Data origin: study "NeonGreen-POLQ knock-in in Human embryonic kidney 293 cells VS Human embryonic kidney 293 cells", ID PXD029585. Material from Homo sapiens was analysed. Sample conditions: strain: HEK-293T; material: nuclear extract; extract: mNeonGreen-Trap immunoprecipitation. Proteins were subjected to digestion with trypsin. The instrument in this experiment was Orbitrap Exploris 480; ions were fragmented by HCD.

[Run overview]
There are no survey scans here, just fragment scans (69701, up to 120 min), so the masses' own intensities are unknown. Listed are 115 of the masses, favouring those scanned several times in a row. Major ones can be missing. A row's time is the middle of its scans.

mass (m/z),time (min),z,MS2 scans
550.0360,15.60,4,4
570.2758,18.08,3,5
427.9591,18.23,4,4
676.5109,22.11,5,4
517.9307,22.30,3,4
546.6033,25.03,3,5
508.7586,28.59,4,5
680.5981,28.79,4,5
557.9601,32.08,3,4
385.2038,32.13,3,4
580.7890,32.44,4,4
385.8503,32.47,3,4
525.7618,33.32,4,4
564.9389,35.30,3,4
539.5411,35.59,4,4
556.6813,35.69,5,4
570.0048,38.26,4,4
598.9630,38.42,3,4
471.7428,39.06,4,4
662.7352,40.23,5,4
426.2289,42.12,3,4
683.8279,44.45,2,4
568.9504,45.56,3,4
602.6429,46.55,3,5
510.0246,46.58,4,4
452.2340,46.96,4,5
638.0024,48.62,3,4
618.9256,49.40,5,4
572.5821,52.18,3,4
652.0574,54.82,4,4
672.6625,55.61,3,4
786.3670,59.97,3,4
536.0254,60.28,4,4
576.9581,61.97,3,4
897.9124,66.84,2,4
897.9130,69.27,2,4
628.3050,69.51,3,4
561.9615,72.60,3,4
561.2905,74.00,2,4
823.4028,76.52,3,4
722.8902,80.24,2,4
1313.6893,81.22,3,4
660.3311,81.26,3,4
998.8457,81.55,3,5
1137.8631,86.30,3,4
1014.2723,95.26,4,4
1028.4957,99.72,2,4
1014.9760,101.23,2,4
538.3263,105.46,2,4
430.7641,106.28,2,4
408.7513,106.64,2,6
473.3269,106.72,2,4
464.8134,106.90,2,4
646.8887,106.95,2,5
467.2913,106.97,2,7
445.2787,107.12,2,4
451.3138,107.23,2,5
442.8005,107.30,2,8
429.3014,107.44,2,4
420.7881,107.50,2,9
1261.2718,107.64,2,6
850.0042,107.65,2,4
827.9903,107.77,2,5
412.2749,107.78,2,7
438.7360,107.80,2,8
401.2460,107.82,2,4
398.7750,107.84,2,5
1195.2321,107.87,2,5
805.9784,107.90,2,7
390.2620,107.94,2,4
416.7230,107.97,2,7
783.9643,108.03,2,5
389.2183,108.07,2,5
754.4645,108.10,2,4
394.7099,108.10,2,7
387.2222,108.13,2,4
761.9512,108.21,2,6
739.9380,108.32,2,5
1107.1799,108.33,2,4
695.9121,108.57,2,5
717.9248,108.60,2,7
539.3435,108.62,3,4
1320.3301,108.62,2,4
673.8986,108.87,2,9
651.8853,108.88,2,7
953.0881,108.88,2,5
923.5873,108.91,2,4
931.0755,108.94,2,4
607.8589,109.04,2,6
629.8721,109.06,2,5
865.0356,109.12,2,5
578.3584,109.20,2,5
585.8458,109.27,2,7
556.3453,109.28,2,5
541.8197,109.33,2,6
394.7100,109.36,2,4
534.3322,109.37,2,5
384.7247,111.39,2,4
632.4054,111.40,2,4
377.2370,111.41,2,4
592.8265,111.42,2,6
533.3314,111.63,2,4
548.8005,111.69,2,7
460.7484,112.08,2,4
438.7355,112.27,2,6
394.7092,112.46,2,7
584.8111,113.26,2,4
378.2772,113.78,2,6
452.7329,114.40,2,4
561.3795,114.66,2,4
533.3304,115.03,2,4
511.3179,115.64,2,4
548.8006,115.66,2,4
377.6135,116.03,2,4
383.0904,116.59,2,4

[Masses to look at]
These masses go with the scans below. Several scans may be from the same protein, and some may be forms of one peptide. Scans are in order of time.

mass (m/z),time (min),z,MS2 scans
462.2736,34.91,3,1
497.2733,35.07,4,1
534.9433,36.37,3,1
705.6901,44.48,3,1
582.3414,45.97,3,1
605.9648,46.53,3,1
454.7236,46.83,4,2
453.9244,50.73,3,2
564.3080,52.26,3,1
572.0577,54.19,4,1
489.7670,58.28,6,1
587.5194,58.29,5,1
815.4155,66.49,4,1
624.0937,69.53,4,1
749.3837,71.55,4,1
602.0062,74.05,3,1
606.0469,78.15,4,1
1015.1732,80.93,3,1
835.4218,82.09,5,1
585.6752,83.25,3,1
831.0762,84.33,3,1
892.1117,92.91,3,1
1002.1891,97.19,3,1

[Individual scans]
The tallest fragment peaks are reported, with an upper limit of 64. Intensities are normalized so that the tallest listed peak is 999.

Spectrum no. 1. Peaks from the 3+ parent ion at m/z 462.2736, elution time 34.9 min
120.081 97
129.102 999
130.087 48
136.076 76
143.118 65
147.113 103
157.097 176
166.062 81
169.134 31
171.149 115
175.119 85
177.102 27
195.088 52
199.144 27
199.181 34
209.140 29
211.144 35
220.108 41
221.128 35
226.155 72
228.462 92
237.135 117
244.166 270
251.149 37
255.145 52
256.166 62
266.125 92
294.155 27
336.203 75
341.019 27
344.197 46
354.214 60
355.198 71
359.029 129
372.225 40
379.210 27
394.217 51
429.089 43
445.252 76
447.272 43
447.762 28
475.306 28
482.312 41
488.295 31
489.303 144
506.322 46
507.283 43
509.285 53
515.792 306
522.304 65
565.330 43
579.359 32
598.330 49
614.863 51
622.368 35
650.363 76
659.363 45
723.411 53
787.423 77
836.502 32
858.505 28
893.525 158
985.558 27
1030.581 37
Interpreted peaks:
- a2, 129.10
- y1-NH3, 130.09
- y1, 147.11
- b2, 157.10
- int VV-CO, 171.15
- int HG, 195.09
- int VV, 199.14
- int VH-CO, 209.14
- y2-H2O, 226.16
- int VH, 237.14
- y2, 244.17
- int LH, 251.15
- y4²⁺, 255.15
- b3, 256.17
- int HQ, 266.13
- int VHG, 294.16
- int VVH, 336.20
- y3-H2O, 354.21
- y3-NH3, 355.20
- y3, 372.23
- int LHQ, 379.21
- y9-NH3²⁺, 507.28
- y4, 509.29
- y9²⁺, 515.79
- y10²⁺, 565.33
- y11²⁺, 614.86
- y5, 622.37
- y6, 723.41
- y7, 836.50
- y8, 893.53
- y9, 1030.58
Candidate sequences:
#1 GVVVHGLTLHQPK [0.99]
Protein: Kinesin-like protein KIF18A (KIF18A, Q8NI77)

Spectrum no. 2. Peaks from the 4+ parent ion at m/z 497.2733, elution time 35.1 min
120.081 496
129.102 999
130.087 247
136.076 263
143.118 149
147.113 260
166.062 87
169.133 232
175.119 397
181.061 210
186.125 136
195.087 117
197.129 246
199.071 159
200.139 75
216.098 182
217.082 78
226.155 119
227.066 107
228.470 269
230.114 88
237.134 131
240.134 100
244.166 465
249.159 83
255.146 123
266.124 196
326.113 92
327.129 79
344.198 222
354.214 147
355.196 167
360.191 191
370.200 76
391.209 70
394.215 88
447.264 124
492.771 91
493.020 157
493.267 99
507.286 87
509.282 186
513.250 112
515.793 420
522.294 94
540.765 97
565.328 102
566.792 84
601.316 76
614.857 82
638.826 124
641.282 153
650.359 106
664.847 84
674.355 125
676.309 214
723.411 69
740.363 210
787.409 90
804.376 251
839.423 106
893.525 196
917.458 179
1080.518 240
Compared with scan 1, the neutral mass is about 601.27 Da heavier. Recurring here: that scan's y2, y4, y4²⁺, y6, y8, y9²⁺, y10²⁺ and y11²⁺.
Interpreted peaks:
- y1-H2O, 129.10
- y1-NH3, 130.09
- y1, 147.11
- a2, 217.08
- y2-H2O, 226.16
- b2-H2O, 227.07
- y2, 244.17
- y4²⁺, 255.15
- y9³⁺, 344.20
- y3-H2O, 354.21
- y3-NH3, 355.20
- y8²⁺, 447.26
- precursor-H2O⁴⁺, 492.77
- precursor-NH3⁴⁺, 493.02
- b14³⁺, 493.27
- y9-NH3²⁺, 507.29
- y4, 509.28
- y9²⁺, 515.79
- y10²⁺, 565.33
- b11-H2O²⁺, 566.79
- y11²⁺, 614.86
- b6-H2O, 641.28
- b13-NH3²⁺, 674.36
- y6, 723.41
- b7-H2O, 740.36
- b8-H2O, 839.42
- y8, 893.53
Candidate sequences:
#1 EDTQKGVVVHGLTLHQPK [0.90]
Protein: Kinesin-like protein KIF18A (KIF18A, Q8NI77)
Likely co-fragmented peptide: SQPVYIQYSNHR/3 at m/z 497.92, with y1 175.12, b2 216.10, y4 513.25, y6 804.38, y7 917.46, y8 1080.52

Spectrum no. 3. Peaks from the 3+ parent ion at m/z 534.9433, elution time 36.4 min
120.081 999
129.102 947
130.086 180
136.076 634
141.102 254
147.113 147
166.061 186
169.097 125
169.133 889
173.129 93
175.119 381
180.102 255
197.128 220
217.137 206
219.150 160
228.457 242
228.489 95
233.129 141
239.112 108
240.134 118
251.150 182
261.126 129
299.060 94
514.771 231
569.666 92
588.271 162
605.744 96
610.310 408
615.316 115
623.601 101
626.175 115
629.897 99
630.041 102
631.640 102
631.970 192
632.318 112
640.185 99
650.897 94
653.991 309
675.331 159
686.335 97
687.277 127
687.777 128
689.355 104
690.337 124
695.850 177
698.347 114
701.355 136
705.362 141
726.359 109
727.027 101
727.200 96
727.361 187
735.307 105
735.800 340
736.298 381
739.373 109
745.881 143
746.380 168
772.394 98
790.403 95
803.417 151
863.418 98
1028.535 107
Interpreted peaks:
- y1, 175.12
- b2-CH4SO, 197.13
- a2, 233.13
- b2, 261.13
- y8²⁺, 514.77
- y6, 803.42
- y8, 1028.54
Candidate sequences:
#1 LM[+15.9949]ISNPQEKEIER [0.90]
Protein: Kinesin-like protein KIF18A (KIF18A, Q8NI77)

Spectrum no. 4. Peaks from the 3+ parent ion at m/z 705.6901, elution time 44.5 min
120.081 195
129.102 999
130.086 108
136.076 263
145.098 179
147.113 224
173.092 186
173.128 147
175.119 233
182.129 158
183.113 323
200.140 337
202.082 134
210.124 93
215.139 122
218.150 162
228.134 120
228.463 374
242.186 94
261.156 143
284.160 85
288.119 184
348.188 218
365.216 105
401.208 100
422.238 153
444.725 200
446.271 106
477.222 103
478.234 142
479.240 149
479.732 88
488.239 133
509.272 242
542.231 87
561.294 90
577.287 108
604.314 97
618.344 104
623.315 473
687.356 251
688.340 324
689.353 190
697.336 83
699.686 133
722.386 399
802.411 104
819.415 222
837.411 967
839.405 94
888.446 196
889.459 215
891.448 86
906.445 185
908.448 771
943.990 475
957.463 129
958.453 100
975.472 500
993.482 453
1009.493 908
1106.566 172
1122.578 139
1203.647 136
Interpreted peaks:
- imm(F), 120.08
- y1-H2O, 129.10
- y1-NH3, 130.09
- int TA-CO, 145.10
- y1, 147.11
- int TA, 173.09
- y3²⁺, 183.11
- y2-H2O, 200.14
- int SN, 202.08
- int LT, 215.14
- y2, 218.15
- b2, 242.19
- int TAD, 288.12
- y3-NH3, 348.19
- y3, 365.22
- b8-H2O²⁺, 401.21
- y4, 422.24
- b9-H2O²⁺, 444.73
- b10-H2O²⁺, 488.24
- y5, 509.27
- b12²⁺, 604.31
- b6, 618.34
- y6, 623.32
- b14²⁺, 697.34
- precursor-H2O³⁺, 699.69
- y7, 722.39
- b8, 819.42
- y8, 837.41
- b9-H2O, 888.45
- b9, 906.45
- y9, 908.45
- b10-H2O, 975.47
- b10, 993.48
- y10, 1009.49
- b11, 1106.57
- y11, 1122.58
Candidate sequences:
#1 KLTSSTSNSSLTADVNSGFAK [0.99]
Protein: Kinesin-like protein KIF18A (KIF18A, Q8NI77)

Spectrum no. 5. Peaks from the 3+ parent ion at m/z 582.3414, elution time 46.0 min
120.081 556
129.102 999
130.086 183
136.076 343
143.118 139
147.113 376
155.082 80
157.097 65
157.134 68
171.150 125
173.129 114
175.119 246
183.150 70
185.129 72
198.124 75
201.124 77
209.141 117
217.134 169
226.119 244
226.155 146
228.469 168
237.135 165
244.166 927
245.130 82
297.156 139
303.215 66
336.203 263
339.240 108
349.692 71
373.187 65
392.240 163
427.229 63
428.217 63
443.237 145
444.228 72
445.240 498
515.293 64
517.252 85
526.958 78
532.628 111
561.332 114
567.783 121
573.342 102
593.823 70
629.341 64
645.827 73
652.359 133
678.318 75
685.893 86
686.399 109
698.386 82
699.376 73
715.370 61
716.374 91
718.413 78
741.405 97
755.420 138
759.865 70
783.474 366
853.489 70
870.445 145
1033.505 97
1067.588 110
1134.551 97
Interpreted peaks:
- imm(F), 120.08
- y1-H2O, 129.10
- y1-NH3, 130.09
- y1, 147.11
- a2, 171.15
- y2-H2O, 226.16
- y2, 244.17
- b3, 336.20
- y6, 718.41
Candidate sequences:
#1 VVHVVDKHILVFDPK [0.90]
Protein: Kinesin-like protein KIF18A (KIF18A, Q8NI77)

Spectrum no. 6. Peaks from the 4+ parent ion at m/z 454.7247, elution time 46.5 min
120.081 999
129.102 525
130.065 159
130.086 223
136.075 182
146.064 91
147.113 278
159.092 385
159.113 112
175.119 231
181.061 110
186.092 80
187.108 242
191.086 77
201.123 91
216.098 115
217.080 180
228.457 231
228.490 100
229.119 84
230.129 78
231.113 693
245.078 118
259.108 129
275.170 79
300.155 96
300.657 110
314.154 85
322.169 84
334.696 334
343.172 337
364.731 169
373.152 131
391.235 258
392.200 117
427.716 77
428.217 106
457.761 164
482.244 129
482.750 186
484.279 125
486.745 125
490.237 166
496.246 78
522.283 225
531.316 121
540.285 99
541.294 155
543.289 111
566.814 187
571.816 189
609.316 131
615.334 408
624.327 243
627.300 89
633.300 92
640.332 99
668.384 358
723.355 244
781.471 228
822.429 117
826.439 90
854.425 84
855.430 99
Interpreted peaks:
- imm(F), 120.08
- y1-H2O, 129.10
- y2-NH3²⁺, 130.07
- y1-NH3, 130.09
- y1, 147.11
- imm(W), 159.09
- b2-NH3, 259.11
- y5²⁺, 334.70
- b3-H2O, 373.15
- y6²⁺, 391.24
- y7²⁺, 484.28
- int HRVE, 522.28
- y4, 531.32
- y8²⁺, 541.29
- y10-NH3²⁺, 640.33
- y5, 668.38
- y6, 781.47
Candidate sequences:
#1 QFDENTNWLHRVEK [0.90]
Protein: Kinesin-like protein KIF18A (KIF18A, Q8NI77)
Likely co-fragmented peptide: RADFHVGAHVNTFWR/4 at m/z 453.98, with y1 175.12, b3 343.17, y4 609.32, b5 627.30, y5 723.36, y6 822.43, b8 854.43

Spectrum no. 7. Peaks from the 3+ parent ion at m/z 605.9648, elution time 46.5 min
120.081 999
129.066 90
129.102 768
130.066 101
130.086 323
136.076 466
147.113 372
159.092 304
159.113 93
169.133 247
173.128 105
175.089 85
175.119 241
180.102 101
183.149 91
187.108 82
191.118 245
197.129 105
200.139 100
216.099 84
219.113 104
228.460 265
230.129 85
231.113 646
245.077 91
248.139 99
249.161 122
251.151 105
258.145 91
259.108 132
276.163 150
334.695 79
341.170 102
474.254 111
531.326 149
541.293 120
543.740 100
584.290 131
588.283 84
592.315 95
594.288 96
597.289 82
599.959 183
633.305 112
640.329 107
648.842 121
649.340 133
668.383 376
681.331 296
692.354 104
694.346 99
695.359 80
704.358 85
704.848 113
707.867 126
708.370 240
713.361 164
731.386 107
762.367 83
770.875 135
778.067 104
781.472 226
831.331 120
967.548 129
The same neutral mass as scan 6, at another charge and at about the same time. Recurring here: that scan's y1, y4, y5, y5²⁺, y6 and y8²⁺.
Interpreted peaks:
- imm(F), 120.08
- y1-H2O, 129.10
- y2-NH3²⁺, 130.07
- y1-NH3, 130.09
- y1, 147.11
- imm(W), 159.09
- int NT, 216.10
- int DE, 245.08
- a2, 248.14
- int LH, 251.15
- y2-H2O, 258.15
- b2-NH3, 259.11
- y5²⁺, 334.70
- y4, 531.33
- y8²⁺, 541.29
- precursor-H2O³⁺, 599.96
- y10-NH3²⁺, 640.33
- y10²⁺, 648.84
- y10²⁺ isotope, 649.34
- y5, 668.38
- y11-H2O²⁺, 704.36
- y11-NH3²⁺, 704.85
- y11²⁺, 713.36
- b12²⁺, 770.88
- y6, 781.47
- b7-H2O, 831.33
- y7, 967.55
Candidate sequences:
#1 QFDENTNWLHRVEK [0.99]
Protein: Kinesin-like protein KIF18A (KIF18A, Q8NI77)

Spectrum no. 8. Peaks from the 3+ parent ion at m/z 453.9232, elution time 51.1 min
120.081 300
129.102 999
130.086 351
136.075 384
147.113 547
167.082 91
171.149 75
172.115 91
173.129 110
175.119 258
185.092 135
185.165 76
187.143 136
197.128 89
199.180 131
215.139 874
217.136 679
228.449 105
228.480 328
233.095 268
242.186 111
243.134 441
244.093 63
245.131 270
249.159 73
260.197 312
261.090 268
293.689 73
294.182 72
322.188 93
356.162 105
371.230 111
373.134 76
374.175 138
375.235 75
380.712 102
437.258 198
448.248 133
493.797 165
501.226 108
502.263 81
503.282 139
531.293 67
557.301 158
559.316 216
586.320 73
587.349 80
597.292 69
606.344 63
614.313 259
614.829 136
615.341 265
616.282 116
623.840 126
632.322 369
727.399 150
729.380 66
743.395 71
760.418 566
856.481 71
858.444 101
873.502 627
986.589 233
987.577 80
Interpreted peaks:
- y1-H2O, 129.10
- y1-NH3, 130.09
- y1, 147.11
- a2, 215.14
- int ML-CO, 217.14
- int EM-CO, 233.10
- y2-H2O, 242.19
- b2, 243.13
- int EN, 244.09
- int ML, 245.13
- y2, 260.20
- int EM, 261.09
- b3-H2O, 356.16
- y3-H2O, 371.23
- int ENE, 373.13
- b3, 374.18
- y6²⁺, 380.71
- y7²⁺, 437.26
- precursor-NH3³⁺, 448.25
- y8²⁺, 493.80
- int KENE, 501.23
- y4, 503.28
- y9²⁺, 559.32
- y5-H2O, 614.31
- y10-H2O²⁺, 614.83
- y10²⁺, 623.84
- y5, 632.32
- y6-NH3, 743.40
- y6, 760.42
- y7-NH3, 856.48
- y7, 873.50
- y8, 986.59
Candidate sequences:
#1 LEMLLKENELK [0.99]
Protein: Kinesin-like protein KIF18A (KIF18A, Q8NI77)

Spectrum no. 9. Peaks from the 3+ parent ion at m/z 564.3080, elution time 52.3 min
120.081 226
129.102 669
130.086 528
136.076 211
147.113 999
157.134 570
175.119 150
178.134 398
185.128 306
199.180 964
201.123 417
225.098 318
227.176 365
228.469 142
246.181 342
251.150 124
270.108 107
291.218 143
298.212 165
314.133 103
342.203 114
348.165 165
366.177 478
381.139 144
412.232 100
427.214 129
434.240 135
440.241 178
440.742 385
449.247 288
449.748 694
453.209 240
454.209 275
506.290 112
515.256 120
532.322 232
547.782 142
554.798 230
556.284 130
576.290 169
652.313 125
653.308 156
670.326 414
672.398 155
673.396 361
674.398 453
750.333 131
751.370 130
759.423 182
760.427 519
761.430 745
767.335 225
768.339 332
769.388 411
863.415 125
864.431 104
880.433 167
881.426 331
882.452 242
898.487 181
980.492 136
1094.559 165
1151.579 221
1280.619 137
Interpreted peaks:
- y1-H2O, 129.10
- y1-NH3, 130.09
- y1, 147.11
- a2, 199.18
- b2, 227.18
- int GPD, 270.11
- b3, 298.21
- y3, 412.23
- y10²⁺, 547.78
- y5, 556.28
- y11²⁺, 576.29
- y6-H2O, 652.31
- y6, 670.33
- y7, 769.39
- y10, 1094.56
- y11, 1151.58
- y12, 1280.62
Candidate sequences:
#1 IIAIEGPDLVNGSHQK [0.99]
Protein: Serine/threonine-protein kinase haspin (HASPIN, Q8TF76)

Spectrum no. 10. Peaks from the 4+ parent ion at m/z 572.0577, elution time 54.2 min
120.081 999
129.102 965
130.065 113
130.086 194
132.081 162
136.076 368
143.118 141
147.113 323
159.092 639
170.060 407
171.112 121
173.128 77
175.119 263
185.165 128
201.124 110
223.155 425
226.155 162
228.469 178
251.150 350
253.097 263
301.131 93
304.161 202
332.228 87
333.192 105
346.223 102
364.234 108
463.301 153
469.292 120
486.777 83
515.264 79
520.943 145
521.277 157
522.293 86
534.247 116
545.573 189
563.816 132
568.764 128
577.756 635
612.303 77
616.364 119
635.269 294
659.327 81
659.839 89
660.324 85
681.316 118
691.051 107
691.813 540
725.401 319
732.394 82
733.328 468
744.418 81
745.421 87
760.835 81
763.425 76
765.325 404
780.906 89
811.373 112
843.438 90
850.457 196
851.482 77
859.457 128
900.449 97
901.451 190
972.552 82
Interpreted peaks:
- imm(F), 120.08
- y1-H2O, 129.10
- y1-NH3, 130.09
- y1, 147.11
- a2, 223.16
- b2, 251.15
- y3, 332.23
- b3-H2O, 346.22
- b3, 364.23
- b4, 463.30
- y4, 469.29
- y13³⁺, 520.94
- y13³⁺ isotope, 521.28
- int PKQEE, 612.30
- y5, 616.36
- y11-H2O²⁺, 659.33
- b11-H2O²⁺, 659.84
- b6, 725.40
- y12²⁺, 732.39
- y6, 763.43
- y13²⁺, 780.91
- y7, 850.46
- b15-NH3²⁺, 900.45
Candidate sequences:
#1 HILVFDPKQEEVSFFHGKK [0.99]
Protein: Kinesin-like protein KIF18A (KIF18A, Q8NI77)

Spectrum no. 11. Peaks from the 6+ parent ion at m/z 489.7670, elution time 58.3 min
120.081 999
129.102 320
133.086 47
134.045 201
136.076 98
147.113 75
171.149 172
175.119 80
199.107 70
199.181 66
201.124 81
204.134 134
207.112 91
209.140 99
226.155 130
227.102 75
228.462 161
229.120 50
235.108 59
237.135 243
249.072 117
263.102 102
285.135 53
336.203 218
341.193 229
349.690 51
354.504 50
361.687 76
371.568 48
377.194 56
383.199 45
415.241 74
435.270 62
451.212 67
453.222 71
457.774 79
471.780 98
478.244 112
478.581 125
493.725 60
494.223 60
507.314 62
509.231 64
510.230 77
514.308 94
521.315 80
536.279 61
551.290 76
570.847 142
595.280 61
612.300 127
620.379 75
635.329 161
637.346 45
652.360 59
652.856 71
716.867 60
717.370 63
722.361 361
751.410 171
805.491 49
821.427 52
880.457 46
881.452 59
Interpreted peaks:
- imm(F), 120.08
- y1-H2O, 129.10
- y1, 147.11
- a2, 171.15
- int EV-CO, 201.12
- y2, 204.13
- int SF-CO, 207.11
- int VH-CO, 209.14
- int PK, 226.16
- int EV, 229.12
- int SF, 235.11
- int VH, 237.14
- int FD, 263.10
- int FH, 285.14
- b3, 336.20
- y3, 341.19
- y6²⁺, 361.69
- b4, 435.27
- y12³⁺, 478.24
- y12³⁺ isotope, 478.58
- b9²⁺, 514.31
- b10²⁺, 570.85
- y10-H2O²⁺, 595.28
- int PKQEE, 612.30
- b11²⁺, 620.38
- y5, 635.33
- y12²⁺, 716.87
- y12²⁺ isotope, 717.37
- y6, 722.36
- y7, 821.43
Candidate sequences:
#1 VVHVVDKHILVFDPKQEEVSFFHGK [0.99]
Protein: Kinesin-like protein KIF18A (KIF18A, Q8NI77)

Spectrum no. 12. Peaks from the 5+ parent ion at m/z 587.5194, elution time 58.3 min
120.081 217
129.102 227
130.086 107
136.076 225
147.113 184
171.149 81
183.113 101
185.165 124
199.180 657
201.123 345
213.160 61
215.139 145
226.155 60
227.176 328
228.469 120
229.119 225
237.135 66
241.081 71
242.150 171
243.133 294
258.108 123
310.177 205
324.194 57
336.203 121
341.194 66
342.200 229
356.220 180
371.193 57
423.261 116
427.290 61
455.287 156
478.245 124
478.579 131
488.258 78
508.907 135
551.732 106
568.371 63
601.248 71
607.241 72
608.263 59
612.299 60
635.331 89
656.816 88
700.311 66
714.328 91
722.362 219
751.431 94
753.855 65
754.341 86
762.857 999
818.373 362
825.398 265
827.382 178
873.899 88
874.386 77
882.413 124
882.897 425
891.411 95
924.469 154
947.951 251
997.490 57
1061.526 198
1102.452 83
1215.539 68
Same neutral mass as scan 11, in a different charge state and at about the same time. Recurring here: that scan's b3, y1, y3, y5, y6 and y12³⁺.
Interpreted peaks:
- imm(F), 120.08
- y1-H2O, 129.10
- y1-NH3, 130.09
- y1, 147.11
- a2, 171.15
- b3, 336.20
- y3, 341.19
- y12³⁺, 478.25
- y12³⁺ isotope, 478.58
- y4, 488.26
- y5, 635.33
- y6, 722.36
- b13²⁺, 751.43
Candidate sequences:
#1 VVHVVDKHILVFDPKQEEVSFFHGK [0.90]
Protein: Kinesin-like protein KIF18A (KIF18A, Q8NI77)

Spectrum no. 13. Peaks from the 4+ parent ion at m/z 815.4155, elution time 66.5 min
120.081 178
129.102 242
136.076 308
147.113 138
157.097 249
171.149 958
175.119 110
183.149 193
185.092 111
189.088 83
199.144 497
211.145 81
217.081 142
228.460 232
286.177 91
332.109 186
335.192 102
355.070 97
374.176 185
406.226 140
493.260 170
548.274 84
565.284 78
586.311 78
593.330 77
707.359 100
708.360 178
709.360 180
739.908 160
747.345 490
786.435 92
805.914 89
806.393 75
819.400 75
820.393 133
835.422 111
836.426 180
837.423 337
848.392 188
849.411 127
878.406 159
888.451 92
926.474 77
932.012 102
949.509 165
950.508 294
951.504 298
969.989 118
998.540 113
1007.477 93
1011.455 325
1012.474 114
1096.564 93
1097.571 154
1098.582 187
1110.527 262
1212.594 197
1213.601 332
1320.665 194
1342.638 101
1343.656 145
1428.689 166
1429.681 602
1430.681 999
Interpreted peaks:
- y1-H2O, 129.10
- imm(Y), 136.08
- y1, 147.11
- a2, 157.10
- b2, 185.09
- y6²⁺, 374.18
- y3, 406.23
- y6, 747.35
- y14-NH3²⁺, 837.42
- y7, 848.39
- b16²⁺, 849.41
- b18²⁺, 969.99
- y8, 1011.46
- y9, 1110.53
- y11, 1320.67
Candidate sequences:
#1 SPPSQSVQLNDSLSKELQPIVYTPEDCRK [0.90]
Protein: Kinesin-like protein KIF18A (KIF18A, Q8NI77)

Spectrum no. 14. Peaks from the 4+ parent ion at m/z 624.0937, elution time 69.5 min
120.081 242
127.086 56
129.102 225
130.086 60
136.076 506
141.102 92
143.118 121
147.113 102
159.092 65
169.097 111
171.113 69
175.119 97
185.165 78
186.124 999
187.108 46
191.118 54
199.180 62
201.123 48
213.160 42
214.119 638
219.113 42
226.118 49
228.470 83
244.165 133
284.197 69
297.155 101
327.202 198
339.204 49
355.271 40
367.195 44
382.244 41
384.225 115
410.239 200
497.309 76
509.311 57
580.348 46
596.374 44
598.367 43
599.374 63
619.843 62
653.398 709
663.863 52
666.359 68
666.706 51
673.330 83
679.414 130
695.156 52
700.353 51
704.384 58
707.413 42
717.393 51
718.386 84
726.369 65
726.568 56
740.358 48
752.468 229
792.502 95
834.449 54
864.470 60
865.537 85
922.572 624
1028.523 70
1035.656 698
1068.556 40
Interpreted peaks:
- y1-H2O, 129.10
- y1-NH3, 130.09
- y1, 147.11
- imm(W), 159.09
- b4-NH3, 367.20
- b4, 384.23
- b5, 497.31
- precursor-NH3⁴⁺, 619.84
- y17³⁺, 666.36
- b7-H2O, 707.41
- y7, 834.45
- y9, 1068.56
Candidate sequences:
#1 QGVVILDDKSKELPHWVLSAMK [0.60]
#2 other [0.40]
Protein: DEP domain-containing protein 1B (DEPDC1B, Q8WUY9), if the peptide is right
Likely co-fragmented peptide: NVLGLVPQALPK/2 at m/z 624.89, with b2 214.12, y2 244.17, b3 327.20, b6 596.37, y6 653.40, y7 752.47, y9 922.57, y10 1035.66

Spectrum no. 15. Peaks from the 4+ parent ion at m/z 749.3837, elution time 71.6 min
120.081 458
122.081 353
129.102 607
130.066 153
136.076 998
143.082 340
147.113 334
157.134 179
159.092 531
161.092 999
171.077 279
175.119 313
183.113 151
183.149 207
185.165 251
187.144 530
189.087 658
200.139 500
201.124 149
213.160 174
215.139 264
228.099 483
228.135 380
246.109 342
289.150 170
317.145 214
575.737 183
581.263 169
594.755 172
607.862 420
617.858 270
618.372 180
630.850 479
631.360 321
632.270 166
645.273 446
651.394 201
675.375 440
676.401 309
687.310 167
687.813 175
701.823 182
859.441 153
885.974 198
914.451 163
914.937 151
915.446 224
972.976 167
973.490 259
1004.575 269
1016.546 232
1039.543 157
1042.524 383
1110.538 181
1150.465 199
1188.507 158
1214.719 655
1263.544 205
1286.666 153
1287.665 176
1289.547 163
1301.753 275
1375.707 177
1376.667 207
Interpreted peaks:
- y1-H2O, 129.10
- imm(Y), 136.08
- y1, 147.11
- imm(W), 159.09
- a2, 161.09
- b2-H2O, 171.08
- b2, 189.09
- b3-H2O, 228.10
- b3, 246.11
- a4, 289.15
- b4, 317.15
- y11²⁺, 607.86
- y6, 676.40
- y9, 1004.58
- y11, 1214.72
- y12, 1301.75
Candidate sequences:
#1 TSGAPSSWHSSSMYLLSPLNTLSISNKK picked at isotope +1 [0.90]
Protein: Serine/threonine-protein kinase haspin (HASPIN, Q8TF76)

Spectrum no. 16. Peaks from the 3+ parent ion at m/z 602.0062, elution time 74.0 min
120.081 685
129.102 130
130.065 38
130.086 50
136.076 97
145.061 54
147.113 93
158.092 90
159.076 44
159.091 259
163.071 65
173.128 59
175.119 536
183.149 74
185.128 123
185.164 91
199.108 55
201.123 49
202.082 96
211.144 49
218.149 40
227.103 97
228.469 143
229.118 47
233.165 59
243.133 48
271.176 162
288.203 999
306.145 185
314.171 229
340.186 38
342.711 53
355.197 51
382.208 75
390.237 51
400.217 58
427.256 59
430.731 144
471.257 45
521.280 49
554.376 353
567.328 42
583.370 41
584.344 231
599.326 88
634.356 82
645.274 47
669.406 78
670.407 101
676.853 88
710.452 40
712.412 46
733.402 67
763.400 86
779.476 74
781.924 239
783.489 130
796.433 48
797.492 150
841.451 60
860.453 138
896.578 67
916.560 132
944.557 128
Interpreted peaks:
- imm(F), 120.08
- y1-H2O, 129.10
- y1-NH3, 130.09
- y1, 147.11
- a2, 185.16
- y2-NH3, 201.12
- y2, 218.15
- y3-H2O, 271.18
- int PEL, 340.19
- y7²⁺, 382.21
- y4, 390.24
- y8²⁺, 430.73
- y5, 521.28
- y6, 634.36
- b6, 710.45
- y7, 763.40
- b7-H2O, 779.48
- y14²⁺, 796.43
- b7, 797.49
- y8, 860.45
- a8, 916.56
- b8, 944.56
Candidate sequences:
#1 IVVRLESFPELMTAAK [0.99]
Protein: POZ-, AT hook-, and zinc finger-containing protein 1 (PATZ1, Q9HBE1)

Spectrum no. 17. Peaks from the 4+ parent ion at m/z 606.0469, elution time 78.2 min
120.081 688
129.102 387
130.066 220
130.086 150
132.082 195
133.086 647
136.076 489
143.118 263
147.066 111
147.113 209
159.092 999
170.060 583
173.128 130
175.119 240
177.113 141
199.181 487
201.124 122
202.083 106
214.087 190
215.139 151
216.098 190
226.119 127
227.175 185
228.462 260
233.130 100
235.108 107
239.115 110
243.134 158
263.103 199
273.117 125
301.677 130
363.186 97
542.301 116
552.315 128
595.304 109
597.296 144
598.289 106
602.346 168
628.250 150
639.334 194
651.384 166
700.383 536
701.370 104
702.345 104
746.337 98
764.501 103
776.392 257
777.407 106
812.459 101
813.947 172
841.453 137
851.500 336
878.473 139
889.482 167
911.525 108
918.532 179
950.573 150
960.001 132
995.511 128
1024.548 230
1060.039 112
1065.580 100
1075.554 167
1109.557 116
Interpreted peaks:
- y1-H2O, 129.10
- y1-NH3, 130.09
- imm(Y), 136.08
- y1, 147.11
- imm(W), 159.09
- y3, 363.19
- y5, 639.33
- y6, 776.39
- y7, 889.48
- y8, 1075.55
Candidate sequences:
#1 WGEYHPYSNVLWLHYLTDK [0.90]
Protein: Serine/threonine-protein kinase haspin (HASPIN, Q8TF76)

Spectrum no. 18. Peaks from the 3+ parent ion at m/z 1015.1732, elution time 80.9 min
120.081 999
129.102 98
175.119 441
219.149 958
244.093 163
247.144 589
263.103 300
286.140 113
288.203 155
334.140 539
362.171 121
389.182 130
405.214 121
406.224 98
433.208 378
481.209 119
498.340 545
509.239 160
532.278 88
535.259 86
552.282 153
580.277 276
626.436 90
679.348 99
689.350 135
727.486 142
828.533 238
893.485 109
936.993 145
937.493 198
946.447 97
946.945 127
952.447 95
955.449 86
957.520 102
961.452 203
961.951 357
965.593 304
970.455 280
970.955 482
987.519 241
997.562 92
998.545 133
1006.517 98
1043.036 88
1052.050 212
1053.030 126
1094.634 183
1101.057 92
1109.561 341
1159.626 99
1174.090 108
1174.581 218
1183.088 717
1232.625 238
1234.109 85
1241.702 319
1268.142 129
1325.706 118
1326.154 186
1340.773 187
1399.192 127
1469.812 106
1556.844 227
Interpreted peaks:
- imm(F), 120.08
- y1, 175.12
- a2, 219.15
- b2, 247.14
- int FD, 263.10
- int DAV, 286.14
- y2, 288.20
- int FDA, 334.14
- int VFD, 362.17
- int VFDA, 433.21
- y4, 498.34
- b4, 509.24
- a5, 552.28
- b5, 580.28
- y5, 626.44
- b6, 679.35
- y6, 727.49
- y7, 828.53
- y15²⁺, 893.49
- y16²⁺, 936.99
- y16²⁺ isotope, 937.49
- y8, 965.59
- y17²⁺, 987.52
- y18-H2O²⁺, 1043.04
- y18²⁺, 1052.05
- y9, 1094.63
- y19²⁺, 1109.56
- y20-H2O²⁺, 1174.09
- y20-NH3²⁺, 1174.58
- y20²⁺, 1183.09
- y21²⁺, 1232.63
- y10, 1241.70
- y22²⁺, 1268.14
- y11, 1340.77
- y24²⁺, 1399.19
- y12, 1469.81
- y13, 1556.84
Candidate sequences:
#1 FVFDAVFDETSTQSEVFEHTTKPILR [0.99]
Protein: Kinesin-like protein KIF18A (KIF18A, Q8NI77)

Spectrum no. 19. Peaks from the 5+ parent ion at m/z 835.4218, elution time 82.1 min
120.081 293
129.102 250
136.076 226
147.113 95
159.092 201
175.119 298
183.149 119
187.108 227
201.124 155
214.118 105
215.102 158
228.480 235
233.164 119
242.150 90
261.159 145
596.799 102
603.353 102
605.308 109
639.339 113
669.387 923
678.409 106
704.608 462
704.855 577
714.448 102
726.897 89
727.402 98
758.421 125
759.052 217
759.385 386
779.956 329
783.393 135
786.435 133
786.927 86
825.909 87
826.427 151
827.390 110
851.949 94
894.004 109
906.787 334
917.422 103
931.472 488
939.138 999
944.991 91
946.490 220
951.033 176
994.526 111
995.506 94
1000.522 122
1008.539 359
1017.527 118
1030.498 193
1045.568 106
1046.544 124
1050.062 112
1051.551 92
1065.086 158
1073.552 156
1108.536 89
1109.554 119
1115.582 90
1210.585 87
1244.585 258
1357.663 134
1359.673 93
Interpreted peaks:
- imm(F), 120.08
- imm(Y), 136.08
- imm(W), 159.09
- y1, 175.12
- a2, 187.11
- b2, 215.10
- b5, 603.35
- y5, 783.39
- y23³⁺, 906.79
- y24³⁺, 939.14
- y15²⁺, 946.49
- y16-NH3²⁺, 994.53
- y17-NH3²⁺, 1051.55
- b10, 1244.59
- b11, 1357.66
- y23²⁺, 1359.67
Candidate sequences:
#1 DVIKFPEWNDLPPGTSQENIPVRPVVMNSEMWYKR picked at isotope +1 [0.60]
#2 other [0.40]
Protein: DEP domain-containing protein 1B (DEPDC1B, Q8WUY9), if the peptide is right

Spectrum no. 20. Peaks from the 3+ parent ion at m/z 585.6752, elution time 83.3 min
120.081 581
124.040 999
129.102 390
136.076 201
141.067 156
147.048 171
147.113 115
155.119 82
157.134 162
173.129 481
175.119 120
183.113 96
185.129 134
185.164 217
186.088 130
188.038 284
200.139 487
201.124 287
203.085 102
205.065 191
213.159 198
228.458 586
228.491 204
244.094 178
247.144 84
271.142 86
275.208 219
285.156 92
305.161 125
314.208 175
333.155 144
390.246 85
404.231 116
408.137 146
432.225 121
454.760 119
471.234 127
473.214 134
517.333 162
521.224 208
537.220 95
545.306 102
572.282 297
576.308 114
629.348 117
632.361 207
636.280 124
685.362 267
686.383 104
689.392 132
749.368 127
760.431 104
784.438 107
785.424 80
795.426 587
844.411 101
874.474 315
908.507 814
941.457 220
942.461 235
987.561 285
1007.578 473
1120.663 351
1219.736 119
Interpreted peaks:
- a2, 173.13
- y1, 175.12
- b2-H2O, 183.11
- b2, 201.12
- b3, 314.21
- y3, 390.25
- y5, 576.31
- y12²⁺, 629.35
- y6, 689.39
- y7, 760.43
- y8, 874.47
- y9, 987.56
Candidate sequences:
#1 SLLALGNVINALADSKR [0.99]
Protein: Kinesin-like protein KIF18A (KIF18A, Q8NI77)
Likely co-fragmented peptide: GM[+15.9949]GGAFVLVLYDEIKK/3 at m/z 585.98, with y1 147.11, b2 205.07, y2 275.21, y4 517.33, y5 632.36, b7 636.28, b8 749.37, y6 795.43, y7 908.51, y8 1007.58, y9 1120.66, y10 1219.74

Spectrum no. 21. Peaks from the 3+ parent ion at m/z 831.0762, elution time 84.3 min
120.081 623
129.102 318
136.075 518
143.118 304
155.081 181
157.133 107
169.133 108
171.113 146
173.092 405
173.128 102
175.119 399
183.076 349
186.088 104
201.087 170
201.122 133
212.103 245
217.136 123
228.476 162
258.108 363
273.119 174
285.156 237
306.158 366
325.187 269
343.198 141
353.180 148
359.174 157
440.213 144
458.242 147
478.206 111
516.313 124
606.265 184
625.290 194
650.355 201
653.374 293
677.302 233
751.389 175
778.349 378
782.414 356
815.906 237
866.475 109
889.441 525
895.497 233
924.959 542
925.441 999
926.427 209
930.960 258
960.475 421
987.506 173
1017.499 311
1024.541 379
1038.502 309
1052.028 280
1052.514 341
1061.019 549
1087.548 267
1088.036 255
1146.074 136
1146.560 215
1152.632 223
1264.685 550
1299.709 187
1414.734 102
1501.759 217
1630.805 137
Interpreted peaks:
- imm(F), 120.08
- int GL-CO, 143.12
- int GL, 171.11
- a2, 173.09
- int LS-CO, 173.13
- y1, 175.12
- b2-H2O, 183.08
- int NA, 186.09
- b2, 201.09
- int LS, 201.12
- b3, 258.11
- int SNA, 273.12
- b4-H2O, 353.18
- b5-H2O, 440.21
- y4, 516.31
- b7-H2O, 625.29
- y10²⁺, 650.36
- y5, 653.37
- y12²⁺, 751.39
- y6, 782.41
- y13²⁺, 815.91
- y14²⁺, 889.44
- y7, 895.50
- y15²⁺, 924.96
- y16²⁺, 960.48
- y17²⁺, 1017.50
- y8, 1024.54
- y18²⁺, 1061.02
- y20²⁺, 1146.07
- y9, 1152.63
- y10, 1299.71
- y11, 1414.73
- y12, 1501.76
- y13, 1630.81
Candidate sequences:
#1 EAGLSNAAFESDFKEIEHLVER [0.99]
Protein: Kinesin-like protein KIF18A (KIF18A, Q8NI77)
Likely co-fragmented peptide: LMNVIEKERVPYTDDGLEAIIFTAQGDMR/4 at m/z 831.92, with y2 306.16, b3 359.17, b4 458.24, y4 478.21, y5 606.27, y6 677.30, y7 778.35, y9 1038.50

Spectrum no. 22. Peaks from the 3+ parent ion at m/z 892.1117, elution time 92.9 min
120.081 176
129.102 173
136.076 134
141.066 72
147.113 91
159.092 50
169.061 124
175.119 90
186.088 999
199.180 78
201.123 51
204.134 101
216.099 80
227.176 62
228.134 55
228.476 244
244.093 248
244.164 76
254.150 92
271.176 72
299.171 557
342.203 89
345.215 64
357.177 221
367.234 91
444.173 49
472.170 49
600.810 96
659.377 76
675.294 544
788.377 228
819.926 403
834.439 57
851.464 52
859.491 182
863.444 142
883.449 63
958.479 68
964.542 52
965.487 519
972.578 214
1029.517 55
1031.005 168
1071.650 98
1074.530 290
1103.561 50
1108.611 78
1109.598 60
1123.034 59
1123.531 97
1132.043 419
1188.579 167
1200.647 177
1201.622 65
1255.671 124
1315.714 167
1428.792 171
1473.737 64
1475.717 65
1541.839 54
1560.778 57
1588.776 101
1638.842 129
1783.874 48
Interpreted peaks:
- imm(F), 120.08
- y1-H2O, 129.10
- y1, 147.11
- b2-NH3, 169.06
- b2, 186.09
- int LL-CO, 199.18
- y2, 204.13
- int LL, 227.18
- int NL, 228.13
- a3, 271.18
- b3, 299.17
- int LLD, 342.20
- y17-H2O²⁺, 819.93
- y18²⁺, 863.44
- y20²⁺, 965.49
- y21²⁺, 1031.01
- y22²⁺, 1074.53
- y23-H2O²⁺, 1123.03
- y23-NH3²⁺, 1123.53
- y23²⁺, 1132.04
- y24²⁺, 1188.58
- y17-H2O, 1638.84
Candidate sequences:
#1 ANLLDSMFGS[-18.0106]P[+15.9949]GGLREAGILPCGLCGK [0.20]
#2 ANLLDSMFGS[-18.0106]PGGLREAGILP[+15.9949]CGLCGK [0.15]
#3 other [0.65]
Too few site-determining ions to place the modification firmly.
Protein: POZ-, AT hook-, and zinc finger-containing protein 1 (PATZ1, Q9HBE1), if the peptide is right

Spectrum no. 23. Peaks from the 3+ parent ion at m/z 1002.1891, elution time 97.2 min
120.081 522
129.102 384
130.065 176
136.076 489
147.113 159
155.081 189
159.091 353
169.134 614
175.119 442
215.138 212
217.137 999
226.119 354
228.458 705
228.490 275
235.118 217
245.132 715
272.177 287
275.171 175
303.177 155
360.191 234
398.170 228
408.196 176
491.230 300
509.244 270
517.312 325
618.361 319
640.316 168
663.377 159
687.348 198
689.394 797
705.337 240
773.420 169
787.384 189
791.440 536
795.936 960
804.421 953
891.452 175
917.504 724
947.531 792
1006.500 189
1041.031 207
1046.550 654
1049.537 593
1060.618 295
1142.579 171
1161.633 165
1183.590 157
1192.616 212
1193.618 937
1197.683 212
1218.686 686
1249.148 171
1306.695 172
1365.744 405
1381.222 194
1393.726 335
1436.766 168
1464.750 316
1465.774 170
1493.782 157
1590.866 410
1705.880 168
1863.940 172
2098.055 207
Interpreted peaks:
- imm(F), 120.08
- imm(Y), 136.08
- y1, 175.12
- int TL, 215.14
- a2, 217.14
- int PH, 235.12
- b2, 245.13
- y2, 303.18
- b3, 408.20
- b4-H2O, 491.23
- b4, 509.24
- y4, 517.31
- y5, 618.36
- y6, 689.39
- b13-H2O²⁺, 705.34
- y7-NH3, 787.38
- y7, 804.42
- y8, 917.50
- y19-NH3²⁺, 1041.03
- y9, 1046.55
- y19²⁺, 1049.54
- y21²⁺, 1142.58
- y22-NH3²⁺, 1183.59
- y10, 1193.62
- y11, 1306.70
- y12, 1393.73
- y13, 1464.75
- y17, 1863.94
- y19, 2098.06
Candidate sequences:
#1 IMYTLVSVPHGNDIASLFELDATTLQR [0.99]
Protein: Inositol 1,4,5-trisphosphate-gated calcium channel ITPR2 (ITPR2, Q14571)

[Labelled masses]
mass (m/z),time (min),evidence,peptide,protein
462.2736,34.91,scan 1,GVVVHGLTLHQPK,KIF18A
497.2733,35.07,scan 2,EDTQKGVVVHGLTLHQPK,KIF18A
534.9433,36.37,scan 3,LM[+15.9949]ISNPQEKEIER,KIF18A
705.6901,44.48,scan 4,KLTSSTSNSSLTADVNSGFAK,KIF18A
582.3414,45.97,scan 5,VVHVVDKHILVFDPK,KIF18A
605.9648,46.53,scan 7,QFDENTNWLHRVEK,KIF18A
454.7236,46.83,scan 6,QFDENTNWLHRVEK,KIF18A
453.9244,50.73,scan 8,LEMLLKENELK,KIF18A
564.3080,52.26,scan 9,IIAIEGPDLVNGSHQK,HASPIN
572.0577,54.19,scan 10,HILVFDPKQEEVSFFHGKK,KIF18A
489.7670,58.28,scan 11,VVHVVDKHILVFDPKQEEVSFFHGK,KIF18A
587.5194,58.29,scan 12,VVHVVDKHILVFDPKQEEVSFFHGK,KIF18A
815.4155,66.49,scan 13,SPPSQSVQLNDSLSKELQPIVYTPEDCRK,KIF18A
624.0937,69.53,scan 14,QGVVILDDKSKELPHWVLSAMK (uncertain),"DEPDC1B, if the peptide is right"
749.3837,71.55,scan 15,TSGAPSSWHSSSMYLLSPLNTLSISNKK picked at isotope +1,HASPIN
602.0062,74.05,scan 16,IVVRLESFPELMTAAK,PATZ1
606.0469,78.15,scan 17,WGEYHPYSNVLWLHYLTDK,HASPIN
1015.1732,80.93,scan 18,FVFDAVFDETSTQSEVFEHTTKPILR,KIF18A
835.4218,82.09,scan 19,DVIKFPEWNDLPPGTSQENIPVRPVVMNSEMWYKR picked at isotope +1 (uncertain),"DEPDC1B, if the peptide is right"
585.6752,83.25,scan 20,SLLALGNVINALADSKR,KIF18A
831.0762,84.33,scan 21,EAGLSNAAFESDFKEIEHLVER,KIF18A
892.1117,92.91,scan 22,ANLLDSMFGS[-18.0106]P[+15.9949]GGLREAGILPCGLCGK (only a guess),"PATZ1, if the peptide is right"
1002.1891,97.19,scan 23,IMYTLVSVPHGNDIASLFELDATTLQR,ITPR2

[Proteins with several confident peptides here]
- Scans 1, 2, 3, 4, 5, 6, 7, 8, 10, 11, 12, 13, 18, 20 and 21: 13 peptides of Kinesin-like protein KIF18A (KIF18A, Q8NI77). These scans cover residues 33-58, 74-99, 181-198, 284-300, 409-421, 443-453, 504-517, 589-610, 684-712 and 832-852 of its 898 residues.
- Scans 9, 15 and 17: 3 peptides of Serine/threonine-protein kinase haspin (HASPIN, Q8TF76). These scans cover residues 429-456, 512-527 and 733-751 of its 798 residues.